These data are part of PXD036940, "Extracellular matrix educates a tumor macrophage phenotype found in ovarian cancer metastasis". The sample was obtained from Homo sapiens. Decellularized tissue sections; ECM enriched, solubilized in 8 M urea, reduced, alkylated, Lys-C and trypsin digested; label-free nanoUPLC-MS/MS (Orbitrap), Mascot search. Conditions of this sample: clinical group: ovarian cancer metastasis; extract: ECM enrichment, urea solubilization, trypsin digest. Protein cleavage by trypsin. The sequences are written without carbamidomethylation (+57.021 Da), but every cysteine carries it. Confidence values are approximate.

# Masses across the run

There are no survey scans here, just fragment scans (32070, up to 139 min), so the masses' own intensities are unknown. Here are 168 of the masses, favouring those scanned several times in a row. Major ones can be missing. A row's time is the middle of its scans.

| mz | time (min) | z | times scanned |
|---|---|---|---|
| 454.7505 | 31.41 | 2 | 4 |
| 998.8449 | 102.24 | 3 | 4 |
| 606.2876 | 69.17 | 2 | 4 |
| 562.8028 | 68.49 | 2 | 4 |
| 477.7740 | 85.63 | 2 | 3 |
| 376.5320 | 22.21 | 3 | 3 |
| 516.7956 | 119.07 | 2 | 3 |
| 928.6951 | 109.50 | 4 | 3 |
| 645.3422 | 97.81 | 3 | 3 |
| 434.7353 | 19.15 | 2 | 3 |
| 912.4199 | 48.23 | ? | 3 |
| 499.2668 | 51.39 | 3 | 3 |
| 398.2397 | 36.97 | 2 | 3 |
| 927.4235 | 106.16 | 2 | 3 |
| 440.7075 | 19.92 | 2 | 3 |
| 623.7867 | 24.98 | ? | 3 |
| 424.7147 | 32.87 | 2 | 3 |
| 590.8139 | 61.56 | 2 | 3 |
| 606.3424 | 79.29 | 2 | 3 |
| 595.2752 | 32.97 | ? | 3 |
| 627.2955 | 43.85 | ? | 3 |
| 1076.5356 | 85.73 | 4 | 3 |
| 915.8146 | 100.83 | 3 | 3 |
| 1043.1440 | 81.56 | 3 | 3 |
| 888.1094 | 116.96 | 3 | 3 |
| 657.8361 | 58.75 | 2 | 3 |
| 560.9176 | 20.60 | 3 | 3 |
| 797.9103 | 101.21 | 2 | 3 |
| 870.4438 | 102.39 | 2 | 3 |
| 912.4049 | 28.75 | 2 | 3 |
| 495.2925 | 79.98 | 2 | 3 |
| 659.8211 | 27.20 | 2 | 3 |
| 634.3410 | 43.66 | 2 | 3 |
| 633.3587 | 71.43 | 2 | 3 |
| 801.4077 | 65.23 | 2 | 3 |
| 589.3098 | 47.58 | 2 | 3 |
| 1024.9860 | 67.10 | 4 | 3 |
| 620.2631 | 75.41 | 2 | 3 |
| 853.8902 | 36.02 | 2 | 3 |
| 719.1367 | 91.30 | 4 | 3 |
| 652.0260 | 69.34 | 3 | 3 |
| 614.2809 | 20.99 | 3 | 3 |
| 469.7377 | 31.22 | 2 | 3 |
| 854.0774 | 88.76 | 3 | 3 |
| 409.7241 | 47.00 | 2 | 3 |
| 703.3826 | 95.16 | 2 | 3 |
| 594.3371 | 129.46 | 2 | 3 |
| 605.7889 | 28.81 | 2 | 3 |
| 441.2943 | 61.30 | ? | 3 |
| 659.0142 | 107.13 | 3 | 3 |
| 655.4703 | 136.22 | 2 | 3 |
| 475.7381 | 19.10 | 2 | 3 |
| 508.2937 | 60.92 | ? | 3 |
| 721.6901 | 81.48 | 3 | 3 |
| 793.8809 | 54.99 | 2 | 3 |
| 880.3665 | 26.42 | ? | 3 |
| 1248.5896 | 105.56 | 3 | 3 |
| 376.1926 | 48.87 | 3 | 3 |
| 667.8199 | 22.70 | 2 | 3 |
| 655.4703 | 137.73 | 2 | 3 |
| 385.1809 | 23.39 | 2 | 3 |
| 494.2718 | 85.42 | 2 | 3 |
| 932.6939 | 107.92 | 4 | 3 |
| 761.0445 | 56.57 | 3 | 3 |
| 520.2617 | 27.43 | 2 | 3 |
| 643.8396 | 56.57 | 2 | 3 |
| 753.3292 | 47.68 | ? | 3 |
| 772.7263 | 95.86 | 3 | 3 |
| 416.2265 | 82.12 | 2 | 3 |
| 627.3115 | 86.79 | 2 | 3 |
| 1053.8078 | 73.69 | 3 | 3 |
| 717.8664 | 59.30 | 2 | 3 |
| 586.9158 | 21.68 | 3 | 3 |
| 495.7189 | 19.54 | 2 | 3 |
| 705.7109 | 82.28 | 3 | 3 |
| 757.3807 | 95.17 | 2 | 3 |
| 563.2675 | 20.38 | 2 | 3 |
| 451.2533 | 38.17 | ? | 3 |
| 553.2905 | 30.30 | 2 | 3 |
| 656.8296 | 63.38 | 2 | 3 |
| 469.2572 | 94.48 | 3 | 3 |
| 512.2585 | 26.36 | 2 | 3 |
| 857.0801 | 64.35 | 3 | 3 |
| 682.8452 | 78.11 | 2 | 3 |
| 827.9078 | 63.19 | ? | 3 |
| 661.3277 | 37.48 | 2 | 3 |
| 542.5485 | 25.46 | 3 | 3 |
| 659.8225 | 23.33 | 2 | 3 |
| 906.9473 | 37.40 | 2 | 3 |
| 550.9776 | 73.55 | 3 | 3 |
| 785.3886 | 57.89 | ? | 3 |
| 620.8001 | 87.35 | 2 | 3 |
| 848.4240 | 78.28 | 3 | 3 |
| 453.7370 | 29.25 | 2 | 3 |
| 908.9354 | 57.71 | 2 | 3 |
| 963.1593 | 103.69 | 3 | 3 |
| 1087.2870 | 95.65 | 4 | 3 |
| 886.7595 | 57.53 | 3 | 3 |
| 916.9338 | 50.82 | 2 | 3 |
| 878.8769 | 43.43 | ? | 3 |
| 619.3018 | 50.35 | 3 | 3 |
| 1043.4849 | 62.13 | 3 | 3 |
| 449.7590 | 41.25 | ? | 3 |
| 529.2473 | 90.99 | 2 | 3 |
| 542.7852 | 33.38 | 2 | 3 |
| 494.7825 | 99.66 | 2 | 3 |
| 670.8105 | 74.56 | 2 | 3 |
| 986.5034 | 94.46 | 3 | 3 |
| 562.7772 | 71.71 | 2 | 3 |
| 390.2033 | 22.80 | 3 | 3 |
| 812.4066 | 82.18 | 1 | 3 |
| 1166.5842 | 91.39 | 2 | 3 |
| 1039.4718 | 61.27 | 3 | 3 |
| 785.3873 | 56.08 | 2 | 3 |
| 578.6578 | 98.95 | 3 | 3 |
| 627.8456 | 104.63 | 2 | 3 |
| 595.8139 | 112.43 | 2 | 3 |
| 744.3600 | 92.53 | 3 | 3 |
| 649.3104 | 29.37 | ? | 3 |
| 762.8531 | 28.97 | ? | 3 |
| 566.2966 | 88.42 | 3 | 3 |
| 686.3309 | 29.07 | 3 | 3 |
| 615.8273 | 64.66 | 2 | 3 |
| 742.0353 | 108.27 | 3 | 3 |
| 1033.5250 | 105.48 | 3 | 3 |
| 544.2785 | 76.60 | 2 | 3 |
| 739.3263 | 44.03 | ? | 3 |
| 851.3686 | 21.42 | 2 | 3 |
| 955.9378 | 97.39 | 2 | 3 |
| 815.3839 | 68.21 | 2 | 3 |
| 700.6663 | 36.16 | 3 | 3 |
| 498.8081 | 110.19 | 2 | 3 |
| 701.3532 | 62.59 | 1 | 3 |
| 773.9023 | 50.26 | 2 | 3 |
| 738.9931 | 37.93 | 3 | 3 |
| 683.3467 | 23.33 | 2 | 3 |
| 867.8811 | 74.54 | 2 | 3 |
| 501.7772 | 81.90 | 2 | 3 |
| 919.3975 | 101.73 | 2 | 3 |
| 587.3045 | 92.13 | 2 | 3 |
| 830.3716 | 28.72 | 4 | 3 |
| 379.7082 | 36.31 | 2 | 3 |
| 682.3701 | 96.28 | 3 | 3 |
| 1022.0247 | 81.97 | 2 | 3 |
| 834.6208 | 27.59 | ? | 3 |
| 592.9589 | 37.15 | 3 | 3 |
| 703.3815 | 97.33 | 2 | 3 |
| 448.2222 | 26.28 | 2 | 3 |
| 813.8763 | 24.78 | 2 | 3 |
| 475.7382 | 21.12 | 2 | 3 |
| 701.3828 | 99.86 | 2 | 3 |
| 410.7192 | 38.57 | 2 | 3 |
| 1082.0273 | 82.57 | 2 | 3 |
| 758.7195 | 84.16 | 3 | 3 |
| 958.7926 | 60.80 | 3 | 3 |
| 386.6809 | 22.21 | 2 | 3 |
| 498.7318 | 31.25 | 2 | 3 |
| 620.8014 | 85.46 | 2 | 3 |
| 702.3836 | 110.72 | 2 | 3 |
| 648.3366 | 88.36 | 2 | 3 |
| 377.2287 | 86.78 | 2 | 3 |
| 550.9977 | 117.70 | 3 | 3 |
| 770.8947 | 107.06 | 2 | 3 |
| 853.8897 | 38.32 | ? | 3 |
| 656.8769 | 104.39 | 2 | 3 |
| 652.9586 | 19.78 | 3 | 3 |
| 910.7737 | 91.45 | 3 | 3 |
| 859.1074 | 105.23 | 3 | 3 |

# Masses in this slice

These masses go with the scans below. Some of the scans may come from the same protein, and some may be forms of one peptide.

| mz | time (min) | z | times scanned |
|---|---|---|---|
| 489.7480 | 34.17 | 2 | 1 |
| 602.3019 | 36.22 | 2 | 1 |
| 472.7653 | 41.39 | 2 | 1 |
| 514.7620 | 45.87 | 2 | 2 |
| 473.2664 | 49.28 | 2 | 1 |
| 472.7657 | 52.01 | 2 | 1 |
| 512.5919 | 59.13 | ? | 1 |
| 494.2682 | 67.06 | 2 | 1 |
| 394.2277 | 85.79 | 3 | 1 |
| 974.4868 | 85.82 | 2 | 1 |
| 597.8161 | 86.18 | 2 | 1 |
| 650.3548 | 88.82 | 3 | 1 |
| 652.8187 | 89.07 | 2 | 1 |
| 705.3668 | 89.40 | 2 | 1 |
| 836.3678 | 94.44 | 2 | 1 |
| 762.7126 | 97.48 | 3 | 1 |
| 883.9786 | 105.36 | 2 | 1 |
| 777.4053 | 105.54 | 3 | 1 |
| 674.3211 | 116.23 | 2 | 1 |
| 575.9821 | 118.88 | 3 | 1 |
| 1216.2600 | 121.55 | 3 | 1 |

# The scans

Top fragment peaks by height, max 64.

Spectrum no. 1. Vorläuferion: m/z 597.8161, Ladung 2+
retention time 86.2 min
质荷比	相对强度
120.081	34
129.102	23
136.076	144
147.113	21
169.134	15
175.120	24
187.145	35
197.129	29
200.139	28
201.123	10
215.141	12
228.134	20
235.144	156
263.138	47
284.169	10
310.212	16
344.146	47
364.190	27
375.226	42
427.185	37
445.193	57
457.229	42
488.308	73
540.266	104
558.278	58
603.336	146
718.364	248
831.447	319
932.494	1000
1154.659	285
Proposed peptide: VYTIDDLIDK
Conf.: secure
From: Palmitoyl-protein thioesterase ABHD10, mitochondrial (ABHD10, Q9NUJ1)
Assignments: 147.113 y1; 375.226 y3; 488.308 y4; 603.336 y5; 718.364 y6; 831.447 y7; 932.494 y8; 263.138 b2; 364.190 b3; 129.102 y1-H2O; 235.144 a2; 187.145 int(TI-CO); 197.129 int(TI-H2O); 215.141 int(TI); 344.146 int(IDD); 445.193 int(TIDD); 457.229 int(IDDL); 136.076 Y immonium

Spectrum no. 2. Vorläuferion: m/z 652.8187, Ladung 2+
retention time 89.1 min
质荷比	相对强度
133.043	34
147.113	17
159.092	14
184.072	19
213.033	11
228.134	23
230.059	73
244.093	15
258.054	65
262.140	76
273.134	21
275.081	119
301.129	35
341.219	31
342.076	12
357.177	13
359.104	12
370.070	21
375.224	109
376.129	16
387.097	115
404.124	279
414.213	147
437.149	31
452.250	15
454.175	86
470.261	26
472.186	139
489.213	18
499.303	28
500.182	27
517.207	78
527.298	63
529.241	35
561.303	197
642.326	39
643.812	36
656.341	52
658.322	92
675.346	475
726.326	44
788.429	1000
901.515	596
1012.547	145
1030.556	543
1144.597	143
Proposed peptide: CNEIINWLDK
Conf.: secure
From: Heat shock cognate 71 kDa protein (HSPA8, P11142)
Assignments: 147.113 y1; 262.140 y2; 375.224 y3; 561.303 y4; 675.346 y5; 788.429 y6; 901.515 y7; 1030.556 y8; 1144.597 y9; 275.081 b2; 404.124 b3; 517.207 b4; 658.322 y5-NH3; 1012.547 y8-H2O; 258.054 b2-NH3; 387.097 b3-NH3; 500.182 b4-NH3; 726.326 b6-H2O; 133.043 a1; 376.129 a3; 489.213 a4; 643.812 precursor-H2O^2+; 228.134 int(IN); 244.093 int(NE); 273.134 int(NW-CO); 301.129 int(NW); 341.219 int(IIN); 357.177 int(NEI); 414.213 int(INW); 470.261 int(NEII); 527.298 int(IINW); 529.241 int(NWLD); 159.092 W immonium

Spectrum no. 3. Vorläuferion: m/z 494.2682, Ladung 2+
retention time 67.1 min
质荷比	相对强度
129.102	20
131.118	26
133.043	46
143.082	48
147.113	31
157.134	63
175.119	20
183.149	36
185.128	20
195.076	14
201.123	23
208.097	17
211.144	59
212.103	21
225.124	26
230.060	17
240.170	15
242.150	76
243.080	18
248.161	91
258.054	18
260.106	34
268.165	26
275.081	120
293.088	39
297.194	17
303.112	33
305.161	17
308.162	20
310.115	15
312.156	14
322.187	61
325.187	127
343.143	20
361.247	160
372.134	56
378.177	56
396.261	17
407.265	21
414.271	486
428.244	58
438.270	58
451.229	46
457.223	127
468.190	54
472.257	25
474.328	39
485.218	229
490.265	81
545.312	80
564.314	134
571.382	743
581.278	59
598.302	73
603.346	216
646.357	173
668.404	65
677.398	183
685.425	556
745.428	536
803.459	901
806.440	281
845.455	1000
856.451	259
Proposed peptide: (+43.01)-VCNPIITK
Conf.: probable
From: Heat shock cognate 71 kDa protein (HSPA8, P11142)
Assignments: 147.113 y1; 248.161 y2; 361.247 y3; 474.328 y4; 571.382 y5; 685.425 y6; 845.455 y7; 143.082 b1; 303.112 b2; 129.102 y1-H2O; 668.404 y6-NH3; 325.187 int(NPI); 372.134 int(CNP); 438.270 int(NPII); 485.218 int(CNPI); 133.043 C(cam) immonium

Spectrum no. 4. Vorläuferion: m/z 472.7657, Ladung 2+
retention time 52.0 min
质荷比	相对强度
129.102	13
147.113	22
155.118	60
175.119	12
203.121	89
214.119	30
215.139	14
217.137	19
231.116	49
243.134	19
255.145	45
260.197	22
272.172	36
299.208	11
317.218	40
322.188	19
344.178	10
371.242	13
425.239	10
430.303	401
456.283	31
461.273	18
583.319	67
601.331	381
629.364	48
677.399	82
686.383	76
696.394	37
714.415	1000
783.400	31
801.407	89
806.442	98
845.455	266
Proposed peptide: VMLETVPR
Conf.: secure
From: HLA class II histocompatibility antigen, DRB1 beta chain (HLA-DRB1, P01911) (or a close relative)
Assignments: 175.119 y1; 272.172 y2; 371.242 y3; 601.331 y5; 714.415 y6; 845.455 y7; 231.116 b2; 255.145 y2-NH3; 583.319 y5-H2O; 203.121 a2; 215.139 int(LE-CO); 243.134 int(LE)

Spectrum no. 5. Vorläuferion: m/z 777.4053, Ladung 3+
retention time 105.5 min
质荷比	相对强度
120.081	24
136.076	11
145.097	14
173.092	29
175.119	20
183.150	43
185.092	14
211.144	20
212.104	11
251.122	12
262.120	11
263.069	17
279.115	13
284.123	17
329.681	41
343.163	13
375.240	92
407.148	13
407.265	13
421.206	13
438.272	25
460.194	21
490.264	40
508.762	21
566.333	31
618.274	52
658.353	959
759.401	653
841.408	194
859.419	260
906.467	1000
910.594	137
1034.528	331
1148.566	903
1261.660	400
Proposed peptide: TAADTTGLQPILNQFTPAN(+0.98)ISR
Conf.: secure
From: Integrin alpha-V (ITGAV, P06756)
Assignments: 175.119 y1; 375.240 y3; 490.264 y4; 658.353 y6; 329.681 y6^2+; 759.401 y7; 906.467 y8; 1034.528 y9; 1148.566 y10; 1261.660 y11; 173.092 b2; 618.274 b7; 859.419 b9; 508.762 y9-H2O^2+; 841.408 b9-H2O; 145.097 a2; 183.150 int(PI-CO); 211.144 int(PI); 284.123 int(PAN(+0.98)); 438.272 int(PILN); 566.333 int(PILNQ); 120.081 F immonium

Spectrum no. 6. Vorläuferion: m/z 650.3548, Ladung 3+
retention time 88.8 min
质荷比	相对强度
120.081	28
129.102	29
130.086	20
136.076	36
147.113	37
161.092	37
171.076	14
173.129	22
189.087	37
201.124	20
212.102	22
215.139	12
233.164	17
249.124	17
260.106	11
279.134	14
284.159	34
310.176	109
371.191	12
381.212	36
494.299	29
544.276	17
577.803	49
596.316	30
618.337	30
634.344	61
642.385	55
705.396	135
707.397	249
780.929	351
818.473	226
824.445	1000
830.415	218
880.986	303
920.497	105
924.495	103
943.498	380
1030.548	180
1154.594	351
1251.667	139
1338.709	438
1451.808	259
Proposed peptide: TSLSFLNRPDLPNLAYK
Conf.: secure
From: Palmitoyl-protein thioesterase ABHD10, mitochondrial (ABHD10, Q9NUJ1)
Assignments: 147.113 y1; 310.176 y2; 381.212 y3; 494.299 y4; 705.396 y6; 818.473 y7; 1030.548 y9; 707.397 y12^2+; 780.929 y13^2+; 824.445 y14^2+; 880.986 y15^2+; 924.495 y16^2+; 189.087 b2; 129.102 y1-H2O; 130.086 y1-NH3; 171.076 b2-H2O; 284.159 b3-H2O; 371.191 b4-H2O; 161.092 a2; 173.129 int(SL-CO); 201.124 int(SL); 212.102 int(PN); 120.081 F immonium; 136.076 Y immonium

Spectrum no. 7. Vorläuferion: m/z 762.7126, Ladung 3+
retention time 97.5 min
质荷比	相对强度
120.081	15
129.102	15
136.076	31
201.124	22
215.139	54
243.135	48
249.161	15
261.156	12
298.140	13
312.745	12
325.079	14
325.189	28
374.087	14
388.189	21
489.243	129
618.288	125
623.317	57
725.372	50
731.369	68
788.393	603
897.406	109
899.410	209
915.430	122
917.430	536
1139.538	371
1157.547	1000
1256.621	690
Proposed peptide: ELYLSHN(+0.98)GIEVIEGLENNNK
Conf.: probable
From: Protein phosphatase 1 regulatory subunit 7 (PPP1R7, Q15435)
Assignments: 261.156 y2; 489.243 y4; 618.288 y5; 731.369 y6; 788.393 y7; 917.430 y8; 243.135 b2; 915.430 b8; 1157.547 b10; 1256.621 b11; 129.102 y1-H2O; 899.410 y8-H2O; 388.189 b3-H2O; 725.372 b6-H2O; 897.406 b8-H2O; 1139.538 b10-H2O; 215.139 a2; 201.124 int(LS); 136.076 Y immonium

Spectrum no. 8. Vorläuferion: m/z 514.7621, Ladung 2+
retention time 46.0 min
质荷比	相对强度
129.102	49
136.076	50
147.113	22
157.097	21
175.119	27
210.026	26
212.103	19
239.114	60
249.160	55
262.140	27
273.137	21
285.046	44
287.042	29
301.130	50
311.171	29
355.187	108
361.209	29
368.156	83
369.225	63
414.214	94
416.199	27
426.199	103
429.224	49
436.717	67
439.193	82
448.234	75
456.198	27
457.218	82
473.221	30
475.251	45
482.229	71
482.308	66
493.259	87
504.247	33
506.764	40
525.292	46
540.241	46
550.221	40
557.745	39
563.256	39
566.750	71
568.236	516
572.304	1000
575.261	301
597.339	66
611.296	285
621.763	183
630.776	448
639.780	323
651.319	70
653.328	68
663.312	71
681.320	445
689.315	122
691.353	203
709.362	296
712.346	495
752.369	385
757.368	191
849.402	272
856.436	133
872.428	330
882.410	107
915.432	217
Proposed peptide: (+43.01)-IYHPNVDK
Conf.: probable
From: Ubiquitin-conjugating enzyme E2 N (UBE2N, P61088) (or a close relative)
Assignments: 147.113 y1; 262.140 y2; 361.209 y3; 475.251 y4; 572.304 y5; 709.362 y6; 355.187 y6^2+; 872.428 y7; 436.717 y7^2+; 157.097 b1; 457.218 b3; 882.410 b7; 691.353 y6-H2O; 129.102 a1; 429.224 a3; 311.171 int(PNV); 426.199 int(PNVD); 448.234 int(HPNV); 136.076 Y immonium

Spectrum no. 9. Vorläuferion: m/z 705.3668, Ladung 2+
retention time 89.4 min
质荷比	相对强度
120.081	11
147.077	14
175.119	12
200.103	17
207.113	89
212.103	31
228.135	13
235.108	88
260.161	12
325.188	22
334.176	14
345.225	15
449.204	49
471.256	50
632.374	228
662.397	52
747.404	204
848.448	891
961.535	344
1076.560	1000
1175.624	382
Proposed peptide: SFVDITDSSIGLR
Conf.: secure
From: Fibronectin (FN1, P02751)
Assignments: 175.119 y1; 345.225 y3; 632.374 y6; 747.404 y7; 848.448 y8; 961.535 y9; 1076.560 y10; 1175.624 y11; 235.108 b2; 334.176 b3; 449.204 b4; 207.113 a2; 120.081 F immonium

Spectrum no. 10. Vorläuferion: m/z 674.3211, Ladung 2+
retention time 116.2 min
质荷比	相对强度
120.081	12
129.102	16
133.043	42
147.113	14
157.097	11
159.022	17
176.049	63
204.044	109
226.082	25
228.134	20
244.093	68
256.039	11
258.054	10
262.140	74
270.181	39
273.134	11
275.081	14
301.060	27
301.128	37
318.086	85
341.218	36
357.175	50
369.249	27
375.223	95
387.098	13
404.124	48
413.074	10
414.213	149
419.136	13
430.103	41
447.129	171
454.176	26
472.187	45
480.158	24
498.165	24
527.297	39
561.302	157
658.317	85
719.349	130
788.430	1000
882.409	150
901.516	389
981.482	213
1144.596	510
Relative to scan 2, the neutral mass is about 43.00 Da heavier. The peaks in common include that scan's y1, y2, y3, y4, y6, y7 and y9. Moved by the same mass: scan 2's b2 to 318.086, b3 to 447.129.
Proposed peptide: (+43.01)-CNEIINWLDK
Conf.: probable
From: Heat shock cognate 71 kDa protein (HSPA8, P11142)
Assignments: 147.113 y1; 262.140 y2; 375.223 y3; 561.302 y4; 788.430 y6; 901.516 y7; 1144.596 y9; 204.044 b1; 318.086 b2; 447.129 b3; 129.102 y1-H2O; 658.317 y5-NH3; 301.060 b2-NH3; 430.103 b3-NH3; 176.049 a1; 419.136 a3; 226.082 int(NE-H2O); 228.134 int(IN); 244.093 int(NE); 273.134 int(NW-CO); 301.128 int(NW); 341.218 int(IIN); 357.175 int(NEI); 414.213 int(INW); 527.297 int(IINW); 133.043 C(cam) immonium

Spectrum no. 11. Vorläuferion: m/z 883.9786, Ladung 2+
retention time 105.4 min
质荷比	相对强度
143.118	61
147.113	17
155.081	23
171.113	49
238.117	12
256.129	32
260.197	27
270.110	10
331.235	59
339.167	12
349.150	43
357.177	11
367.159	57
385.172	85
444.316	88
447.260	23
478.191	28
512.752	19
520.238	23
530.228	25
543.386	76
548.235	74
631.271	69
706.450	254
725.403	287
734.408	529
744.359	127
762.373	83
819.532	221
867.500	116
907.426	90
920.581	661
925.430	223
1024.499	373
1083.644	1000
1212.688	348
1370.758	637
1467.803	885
Proposed peptide: GLEPGTEYTIYVIALK
Conf.: secure
From: Fibronectin (FN1, P02751)
Assignments: 147.113 y1; 260.197 y2; 331.235 y3; 444.316 y4; 543.386 y5; 706.450 y6; 819.532 y7; 920.581 y8; 1083.644 y9; 1212.688 y10; 1370.758 y12; 1467.803 y13; 734.408 y13^2+; 171.113 b2; 725.403 y13-H2O^2+; 143.118 a2; 155.081 int(PG); 238.117 int(PGT-H2O); 256.129 int(PGT); 385.172 int(EPGT); 447.260 int(YVIA); 548.235 int(PGTEY)

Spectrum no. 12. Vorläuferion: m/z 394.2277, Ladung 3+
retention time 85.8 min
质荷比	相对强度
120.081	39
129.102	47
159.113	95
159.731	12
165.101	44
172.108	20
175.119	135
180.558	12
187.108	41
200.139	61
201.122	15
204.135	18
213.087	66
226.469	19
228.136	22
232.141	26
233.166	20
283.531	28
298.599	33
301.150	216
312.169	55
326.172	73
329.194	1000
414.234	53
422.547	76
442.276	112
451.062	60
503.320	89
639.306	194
Proposed peptide: SVNIPDLLPGR
Conf.: secure
From: Fibronectin (FN1, P02751)
Assignments: 175.119 y1; 232.141 y2; 329.194 y3; 165.101 y3^2+; 442.276 y4; 187.108 b2; 301.150 b3; 414.234 b4; 312.169 y3-NH3; 159.113 a2; 200.139 int(NI-CO); 213.087 int(PD); 228.136 int(NI); 326.172 int(IPD)

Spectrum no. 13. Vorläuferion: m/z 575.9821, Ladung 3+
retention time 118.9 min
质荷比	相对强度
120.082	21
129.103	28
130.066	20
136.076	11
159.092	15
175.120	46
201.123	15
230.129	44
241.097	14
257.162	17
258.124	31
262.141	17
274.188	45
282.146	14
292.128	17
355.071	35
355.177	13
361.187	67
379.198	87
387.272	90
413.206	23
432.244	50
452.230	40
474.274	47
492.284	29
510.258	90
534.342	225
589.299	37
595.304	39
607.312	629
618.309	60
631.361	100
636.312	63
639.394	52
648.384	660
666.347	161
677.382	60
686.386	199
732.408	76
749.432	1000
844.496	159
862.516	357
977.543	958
Proposed peptide: WAPPPSIDLTNFLVR
Conf.: secure
From: Fibronectin (FN1, P02751)
Assignments: 175.120 y1; 274.188 y2; 387.272 y3; 534.342 y4; 648.384 y5; 749.432 y6; 862.516 y7; 977.543 y8; 686.386 y12^2+; 258.124 b2; 355.177 b3; 452.230 b4; 636.312 b6; 257.162 y2-NH3; 631.361 y5-NH3; 732.408 y6-NH3; 677.382 y12-H2O^2+; 618.309 b6-H2O; 230.129 a2; 201.123 int(SI); 282.146 int(PPS); 379.198 int(PPPS); 413.206 int(PSID); 474.274 int(NFLV); 492.284 int(PPPSI); 510.258 int(PPSID); 607.312 int(PPPSID); 120.082 F immonium; 159.092 W immonium

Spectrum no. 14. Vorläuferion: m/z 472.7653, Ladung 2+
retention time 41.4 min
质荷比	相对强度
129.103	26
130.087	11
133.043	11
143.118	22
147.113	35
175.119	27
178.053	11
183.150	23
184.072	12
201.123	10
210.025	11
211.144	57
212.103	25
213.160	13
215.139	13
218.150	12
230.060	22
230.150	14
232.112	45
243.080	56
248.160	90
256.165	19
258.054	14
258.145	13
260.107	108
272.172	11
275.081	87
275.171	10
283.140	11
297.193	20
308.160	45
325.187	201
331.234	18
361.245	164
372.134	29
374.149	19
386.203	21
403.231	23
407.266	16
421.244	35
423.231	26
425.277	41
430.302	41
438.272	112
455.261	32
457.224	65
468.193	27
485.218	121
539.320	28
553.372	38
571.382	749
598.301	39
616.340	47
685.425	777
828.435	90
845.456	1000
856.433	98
Against scan 3, this peptide measures about 43.01 Da lighter. The peaks in common include that scan's y1, y2, y3, y5, y6 and y7. Shifted by that mass: scan 3's b2 to 260.107.
Proposed peptide: VCNPIITK
Conf.: secure
From: Heat shock cognate 71 kDa protein (HSPA8, P11142)
Assignments: 147.113 y1; 248.160 y2; 361.245 y3; 571.382 y5; 685.425 y6; 845.456 y7; 423.231 y7^2+; 260.107 b2; 374.149 b3; 129.103 y1-H2O; 130.087 y1-NH3; 230.150 y2-H2O; 553.372 y5-H2O; 828.435 y7-NH3; 232.112 a2; 183.150 int(PI-CO); 211.144 int(PI); 212.103 int(NP); 215.139 int(IT); 275.081 int(CN); 325.187 int(NPI); 372.134 int(CNP); 425.277 int(PIIT); 438.272 int(NPII); 485.218 int(CNPI); 133.043 C(cam) immonium

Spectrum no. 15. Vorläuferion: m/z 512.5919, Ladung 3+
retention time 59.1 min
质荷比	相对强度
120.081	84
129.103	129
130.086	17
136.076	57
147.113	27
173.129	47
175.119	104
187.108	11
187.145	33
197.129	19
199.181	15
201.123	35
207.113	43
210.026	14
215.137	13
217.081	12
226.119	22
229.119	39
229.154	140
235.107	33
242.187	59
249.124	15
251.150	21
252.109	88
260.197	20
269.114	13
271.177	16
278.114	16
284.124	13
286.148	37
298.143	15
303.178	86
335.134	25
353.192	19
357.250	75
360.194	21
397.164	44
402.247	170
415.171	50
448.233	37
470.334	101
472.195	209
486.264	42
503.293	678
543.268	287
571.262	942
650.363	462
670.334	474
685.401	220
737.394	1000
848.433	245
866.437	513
Proposed peptide: HNYGVVESFTVQR
Conf.: secure
From: HLA class II histocompatibility antigen, DRB1 beta chain (HLA-DRB1, P01911)
Assignments: 175.119 y1; 303.178 y2; 402.247 y3; 503.293 y4; 650.363 y5; 737.394 y6; 866.437 y7; 252.109 b2; 415.171 b3; 472.195 b4; 571.262 b5; 670.334 b6; 286.148 y2-NH3; 486.264 y4-NH3; 360.194 y6-H2O^2+; 848.433 y7-H2O; 397.164 b3-H2O; 543.268 a5; 173.129 int(TV-CO); 201.123 int(TV); 207.113 int(SF-CO); 217.081 int(ES); 229.119 int(VE); 235.107 int(SF); 249.124 int(FT); 278.114 int(NY); 335.134 int(NYG); 120.081 F immonium; 136.076 Y immonium

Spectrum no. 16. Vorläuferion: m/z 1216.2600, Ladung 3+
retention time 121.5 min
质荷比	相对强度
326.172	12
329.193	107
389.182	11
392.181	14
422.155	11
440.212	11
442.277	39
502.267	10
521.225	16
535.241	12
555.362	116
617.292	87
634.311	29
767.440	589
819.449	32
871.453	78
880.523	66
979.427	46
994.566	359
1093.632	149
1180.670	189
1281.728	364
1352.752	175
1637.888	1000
Proposed peptide: VEYELSEEGDEPQYLDLPSTATSVNIPDLLPGR
Conf.: probable
From: Fibronectin (FN1, P02751)
Assignments: 329.193 y3; 442.277 y4; 555.362 y5; 767.440 y7; 880.523 y8; 994.566 y9; 1093.632 y10; 1180.670 y11; 1281.728 y12; 1352.752 y13; 1637.888 y16; 819.449 y16^2+; 392.181 b3; 521.225 b4; 634.311 b5; 979.427 b8; 326.172 int(DLP); 389.182 int(PQY); 422.155 int(EYE); 440.212 int(NIPD); 502.267 int(PQYL); 535.241 int(EYEL); 617.292 int(PQYLD)

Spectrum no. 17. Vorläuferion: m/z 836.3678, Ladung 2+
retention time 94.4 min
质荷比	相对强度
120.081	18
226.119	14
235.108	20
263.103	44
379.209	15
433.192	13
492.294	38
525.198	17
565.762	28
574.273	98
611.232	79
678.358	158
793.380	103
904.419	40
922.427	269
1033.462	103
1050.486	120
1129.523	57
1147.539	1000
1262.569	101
Proposed peptide: FDFDPQEDGELGFR
Conf.: secure
From: Growth factor receptor-bound protein 2 (GRB2, P62993)
Assignments: 379.209 y3; 492.294 y4; 678.358 y6; 793.380 y7; 922.427 y8; 1050.486 y9; 1147.539 y10; 574.273 y10^2+; 1262.569 y11; 263.103 b2; 525.198 b4; 904.419 y8-H2O; 1033.462 y9-NH3; 1129.523 y10-H2O; 565.762 y10-NH3^2+; 235.108 a2; 226.119 int(PQ); 120.081 F immonium

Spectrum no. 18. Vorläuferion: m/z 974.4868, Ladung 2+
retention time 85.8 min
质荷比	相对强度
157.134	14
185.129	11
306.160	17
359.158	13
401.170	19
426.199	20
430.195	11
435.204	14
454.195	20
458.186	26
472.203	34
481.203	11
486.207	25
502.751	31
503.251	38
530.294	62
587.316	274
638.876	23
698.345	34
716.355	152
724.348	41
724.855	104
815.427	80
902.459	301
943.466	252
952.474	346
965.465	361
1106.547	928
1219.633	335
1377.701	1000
Proposed peptide: AIGDDVGTLGFSVEGPSQAK
Conf.: secure
From: Filamin-A (FLNA, P21333)
Assignments: 530.294 y5; 587.316 y6; 716.355 y7; 815.427 y8; 902.459 y9; 1106.547 y11; 1219.633 y12; 1377.701 y14; 185.129 b2; 472.203 b5; 698.345 y7-H2O; 454.195 b5-H2O; 157.134 a2; 401.170 int(IGDD)

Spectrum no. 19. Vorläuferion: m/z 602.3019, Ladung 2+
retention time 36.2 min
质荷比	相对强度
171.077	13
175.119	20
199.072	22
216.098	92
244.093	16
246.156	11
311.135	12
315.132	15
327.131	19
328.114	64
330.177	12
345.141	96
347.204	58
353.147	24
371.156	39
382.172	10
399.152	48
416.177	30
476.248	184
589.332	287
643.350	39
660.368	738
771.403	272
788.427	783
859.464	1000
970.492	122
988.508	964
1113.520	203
Proposed peptide: TNEAQAIETAR
Conf.: secure
From: Ubiquitin-conjugating enzyme E2 N (UBE2N, P61088) (or a close relative)
Assignments: 175.119 y1; 246.156 y2; 347.204 y3; 476.248 y4; 589.332 y5; 660.368 y6; 788.427 y7; 859.464 y8; 988.508 y9; 216.098 b2; 345.141 b3; 416.177 b4; 330.177 y3-NH3; 771.403 y7-NH3; 970.492 y9-H2O; 199.072 b2-NH3; 327.131 b3-H2O; 328.114 b3-NH3; 399.152 b4-NH3; 244.093 int(NE); 315.132 int(NEA)

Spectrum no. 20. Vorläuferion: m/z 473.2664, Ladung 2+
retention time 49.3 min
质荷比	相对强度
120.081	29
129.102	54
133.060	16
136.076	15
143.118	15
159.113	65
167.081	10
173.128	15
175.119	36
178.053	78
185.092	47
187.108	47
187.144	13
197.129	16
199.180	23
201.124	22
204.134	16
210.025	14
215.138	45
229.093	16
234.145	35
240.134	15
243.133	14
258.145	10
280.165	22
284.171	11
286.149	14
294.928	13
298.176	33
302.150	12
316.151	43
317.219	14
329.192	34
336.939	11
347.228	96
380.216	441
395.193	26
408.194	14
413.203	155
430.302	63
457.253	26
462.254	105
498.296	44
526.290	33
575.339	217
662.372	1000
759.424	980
Proposed peptide: VSPSLDLSK
Conf.: secure
From: Filamin-A (FLNA, P21333)
Assignments: 234.145 y2; 347.228 y3; 462.254 y4; 575.339 y5; 662.372 y6; 759.424 y7; 380.216 y7^2+; 187.108 b2; 129.102 y1-H2O; 159.113 a2; 167.081 int(SP-H2O); 173.128 int(SL-CO); 185.092 int(SP); 201.124 int(SL); 280.165 int(PSL-H2O); 298.176 int(PSL); 316.151 int(SLD); 413.203 int(PSLD); 526.290 int(PSLDL)

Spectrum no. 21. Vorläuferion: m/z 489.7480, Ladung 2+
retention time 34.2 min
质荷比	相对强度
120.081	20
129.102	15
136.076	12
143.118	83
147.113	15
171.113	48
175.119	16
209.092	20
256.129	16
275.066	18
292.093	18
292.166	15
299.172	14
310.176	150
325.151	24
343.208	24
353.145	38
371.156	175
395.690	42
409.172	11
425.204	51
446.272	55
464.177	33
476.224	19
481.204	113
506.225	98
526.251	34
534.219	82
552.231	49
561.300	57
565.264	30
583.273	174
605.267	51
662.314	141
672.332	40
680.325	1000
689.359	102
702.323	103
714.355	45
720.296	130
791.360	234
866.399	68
Proposed peptide: GLQPGTDYK
Conf.: secure
From: Fibronectin (FN1, P02751)
Assignments: 147.113 y1; 310.176 y2; 425.204 y3; 526.251 y4; 583.273 y5; 680.325 y6; 171.113 b2; 299.172 b3; 129.102 y1-H2O; 292.166 y2-H2O; 565.264 y5-H2O; 662.314 y6-H2O; 791.360 y7-NH3; 395.690 y7-H2O^2+; 143.118 a2; 256.129 int(PGT); 371.156 int(PGTD); 534.219 int(PGTDY); 136.076 Y immonium

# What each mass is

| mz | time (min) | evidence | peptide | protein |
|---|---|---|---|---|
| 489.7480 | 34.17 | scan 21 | GLQPGTDYK | FN1 |
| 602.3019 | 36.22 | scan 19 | TNEAQAIETAR | UBE2N (or a close relative) |
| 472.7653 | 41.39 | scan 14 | VCNPIITK | HSPA8 |
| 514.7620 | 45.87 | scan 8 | (+43.01)-IYHPNVDK | UBE2N (or a close relative) |
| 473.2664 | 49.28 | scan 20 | VSPSLDLSK | FLNA |
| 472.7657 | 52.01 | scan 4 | VMLETVPR | HLA-DRB1 (or a close relative) |
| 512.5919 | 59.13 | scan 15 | HNYGVVESFTVQR | HLA-DRB1 |
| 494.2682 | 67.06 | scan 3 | (+43.01)-VCNPIITK | HSPA8 |
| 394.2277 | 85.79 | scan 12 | SVNIPDLLPGR | FN1 |
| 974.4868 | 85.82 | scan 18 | AIGDDVGTLGFSVEGPSQAK | FLNA |
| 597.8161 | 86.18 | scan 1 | VYTIDDLIDK | ABHD10 |
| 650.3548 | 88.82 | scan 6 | TSLSFLNRPDLPNLAYK | ABHD10 |
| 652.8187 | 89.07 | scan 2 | CNEIINWLDK | HSPA8 |
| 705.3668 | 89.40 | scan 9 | SFVDITDSSIGLR | FN1 |
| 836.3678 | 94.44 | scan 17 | FDFDPQEDGELGFR | GRB2 |
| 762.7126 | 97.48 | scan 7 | ELYLSHN(+0.98)GIEVIEGLENNNK | PPP1R7 |
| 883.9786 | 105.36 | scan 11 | GLEPGTEYTIYVIALK | FN1 |
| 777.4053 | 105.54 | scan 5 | TAADTTGLQPILNQFTPAN(+0.98)ISR | ITGAV |
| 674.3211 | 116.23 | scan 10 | (+43.01)-CNEIINWLDK | HSPA8 |
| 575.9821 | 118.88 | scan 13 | WAPPPSIDLTNFLVR | FN1 |
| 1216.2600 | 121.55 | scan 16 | VEYELSEEGDEPQYLDLPSTATSVNIPDLLPGR | FN1 |

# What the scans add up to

- Scans 1 and 6: 2 peptides of Palmitoyl-protein thioesterase ABHD10, mitochondrial (ABHD10, Q9NUJ1). These scans cover residues 53-69 and 291-300 of its 306 residues.
- Scans 2, 3, 10 and 14: 2 peptides of Heat shock cognate 71 kDa protein (HSPA8, P11142). These scans cover residues 574-583 and 602-609 of its 646 residues.
- Scans 4 and 15: 2 peptides of HLA class II histocompatibility antigen, DRB1 beta chain (HLA-DRB1, P01911). These scans cover residues 110-122 and 188-195 of its 266 residues. 1 of the peptides could also come from a close relative.
- Scans 8 and 19: 2 peptides of Ubiquitin-conjugating enzyme E2 N (UBE2N, P61088). These scans cover residues 75-82 and 131-141 of its 152 residues. Each could also come from a close relative.
- Scans 9, 11, 12, 13, 16 and 21: 6 peptides of Fibronectin (FN1, P02751). These scans cover residues 752-784, 1274-1286, 1378-1392, 1963-1971 and 2053-2068 of its 2477 residues.
- Scans 18 and 20: 2 peptides of Filamin-A (FLNA, P21333). These scans cover residues 601-620 and 965-973 of its 2647 residues.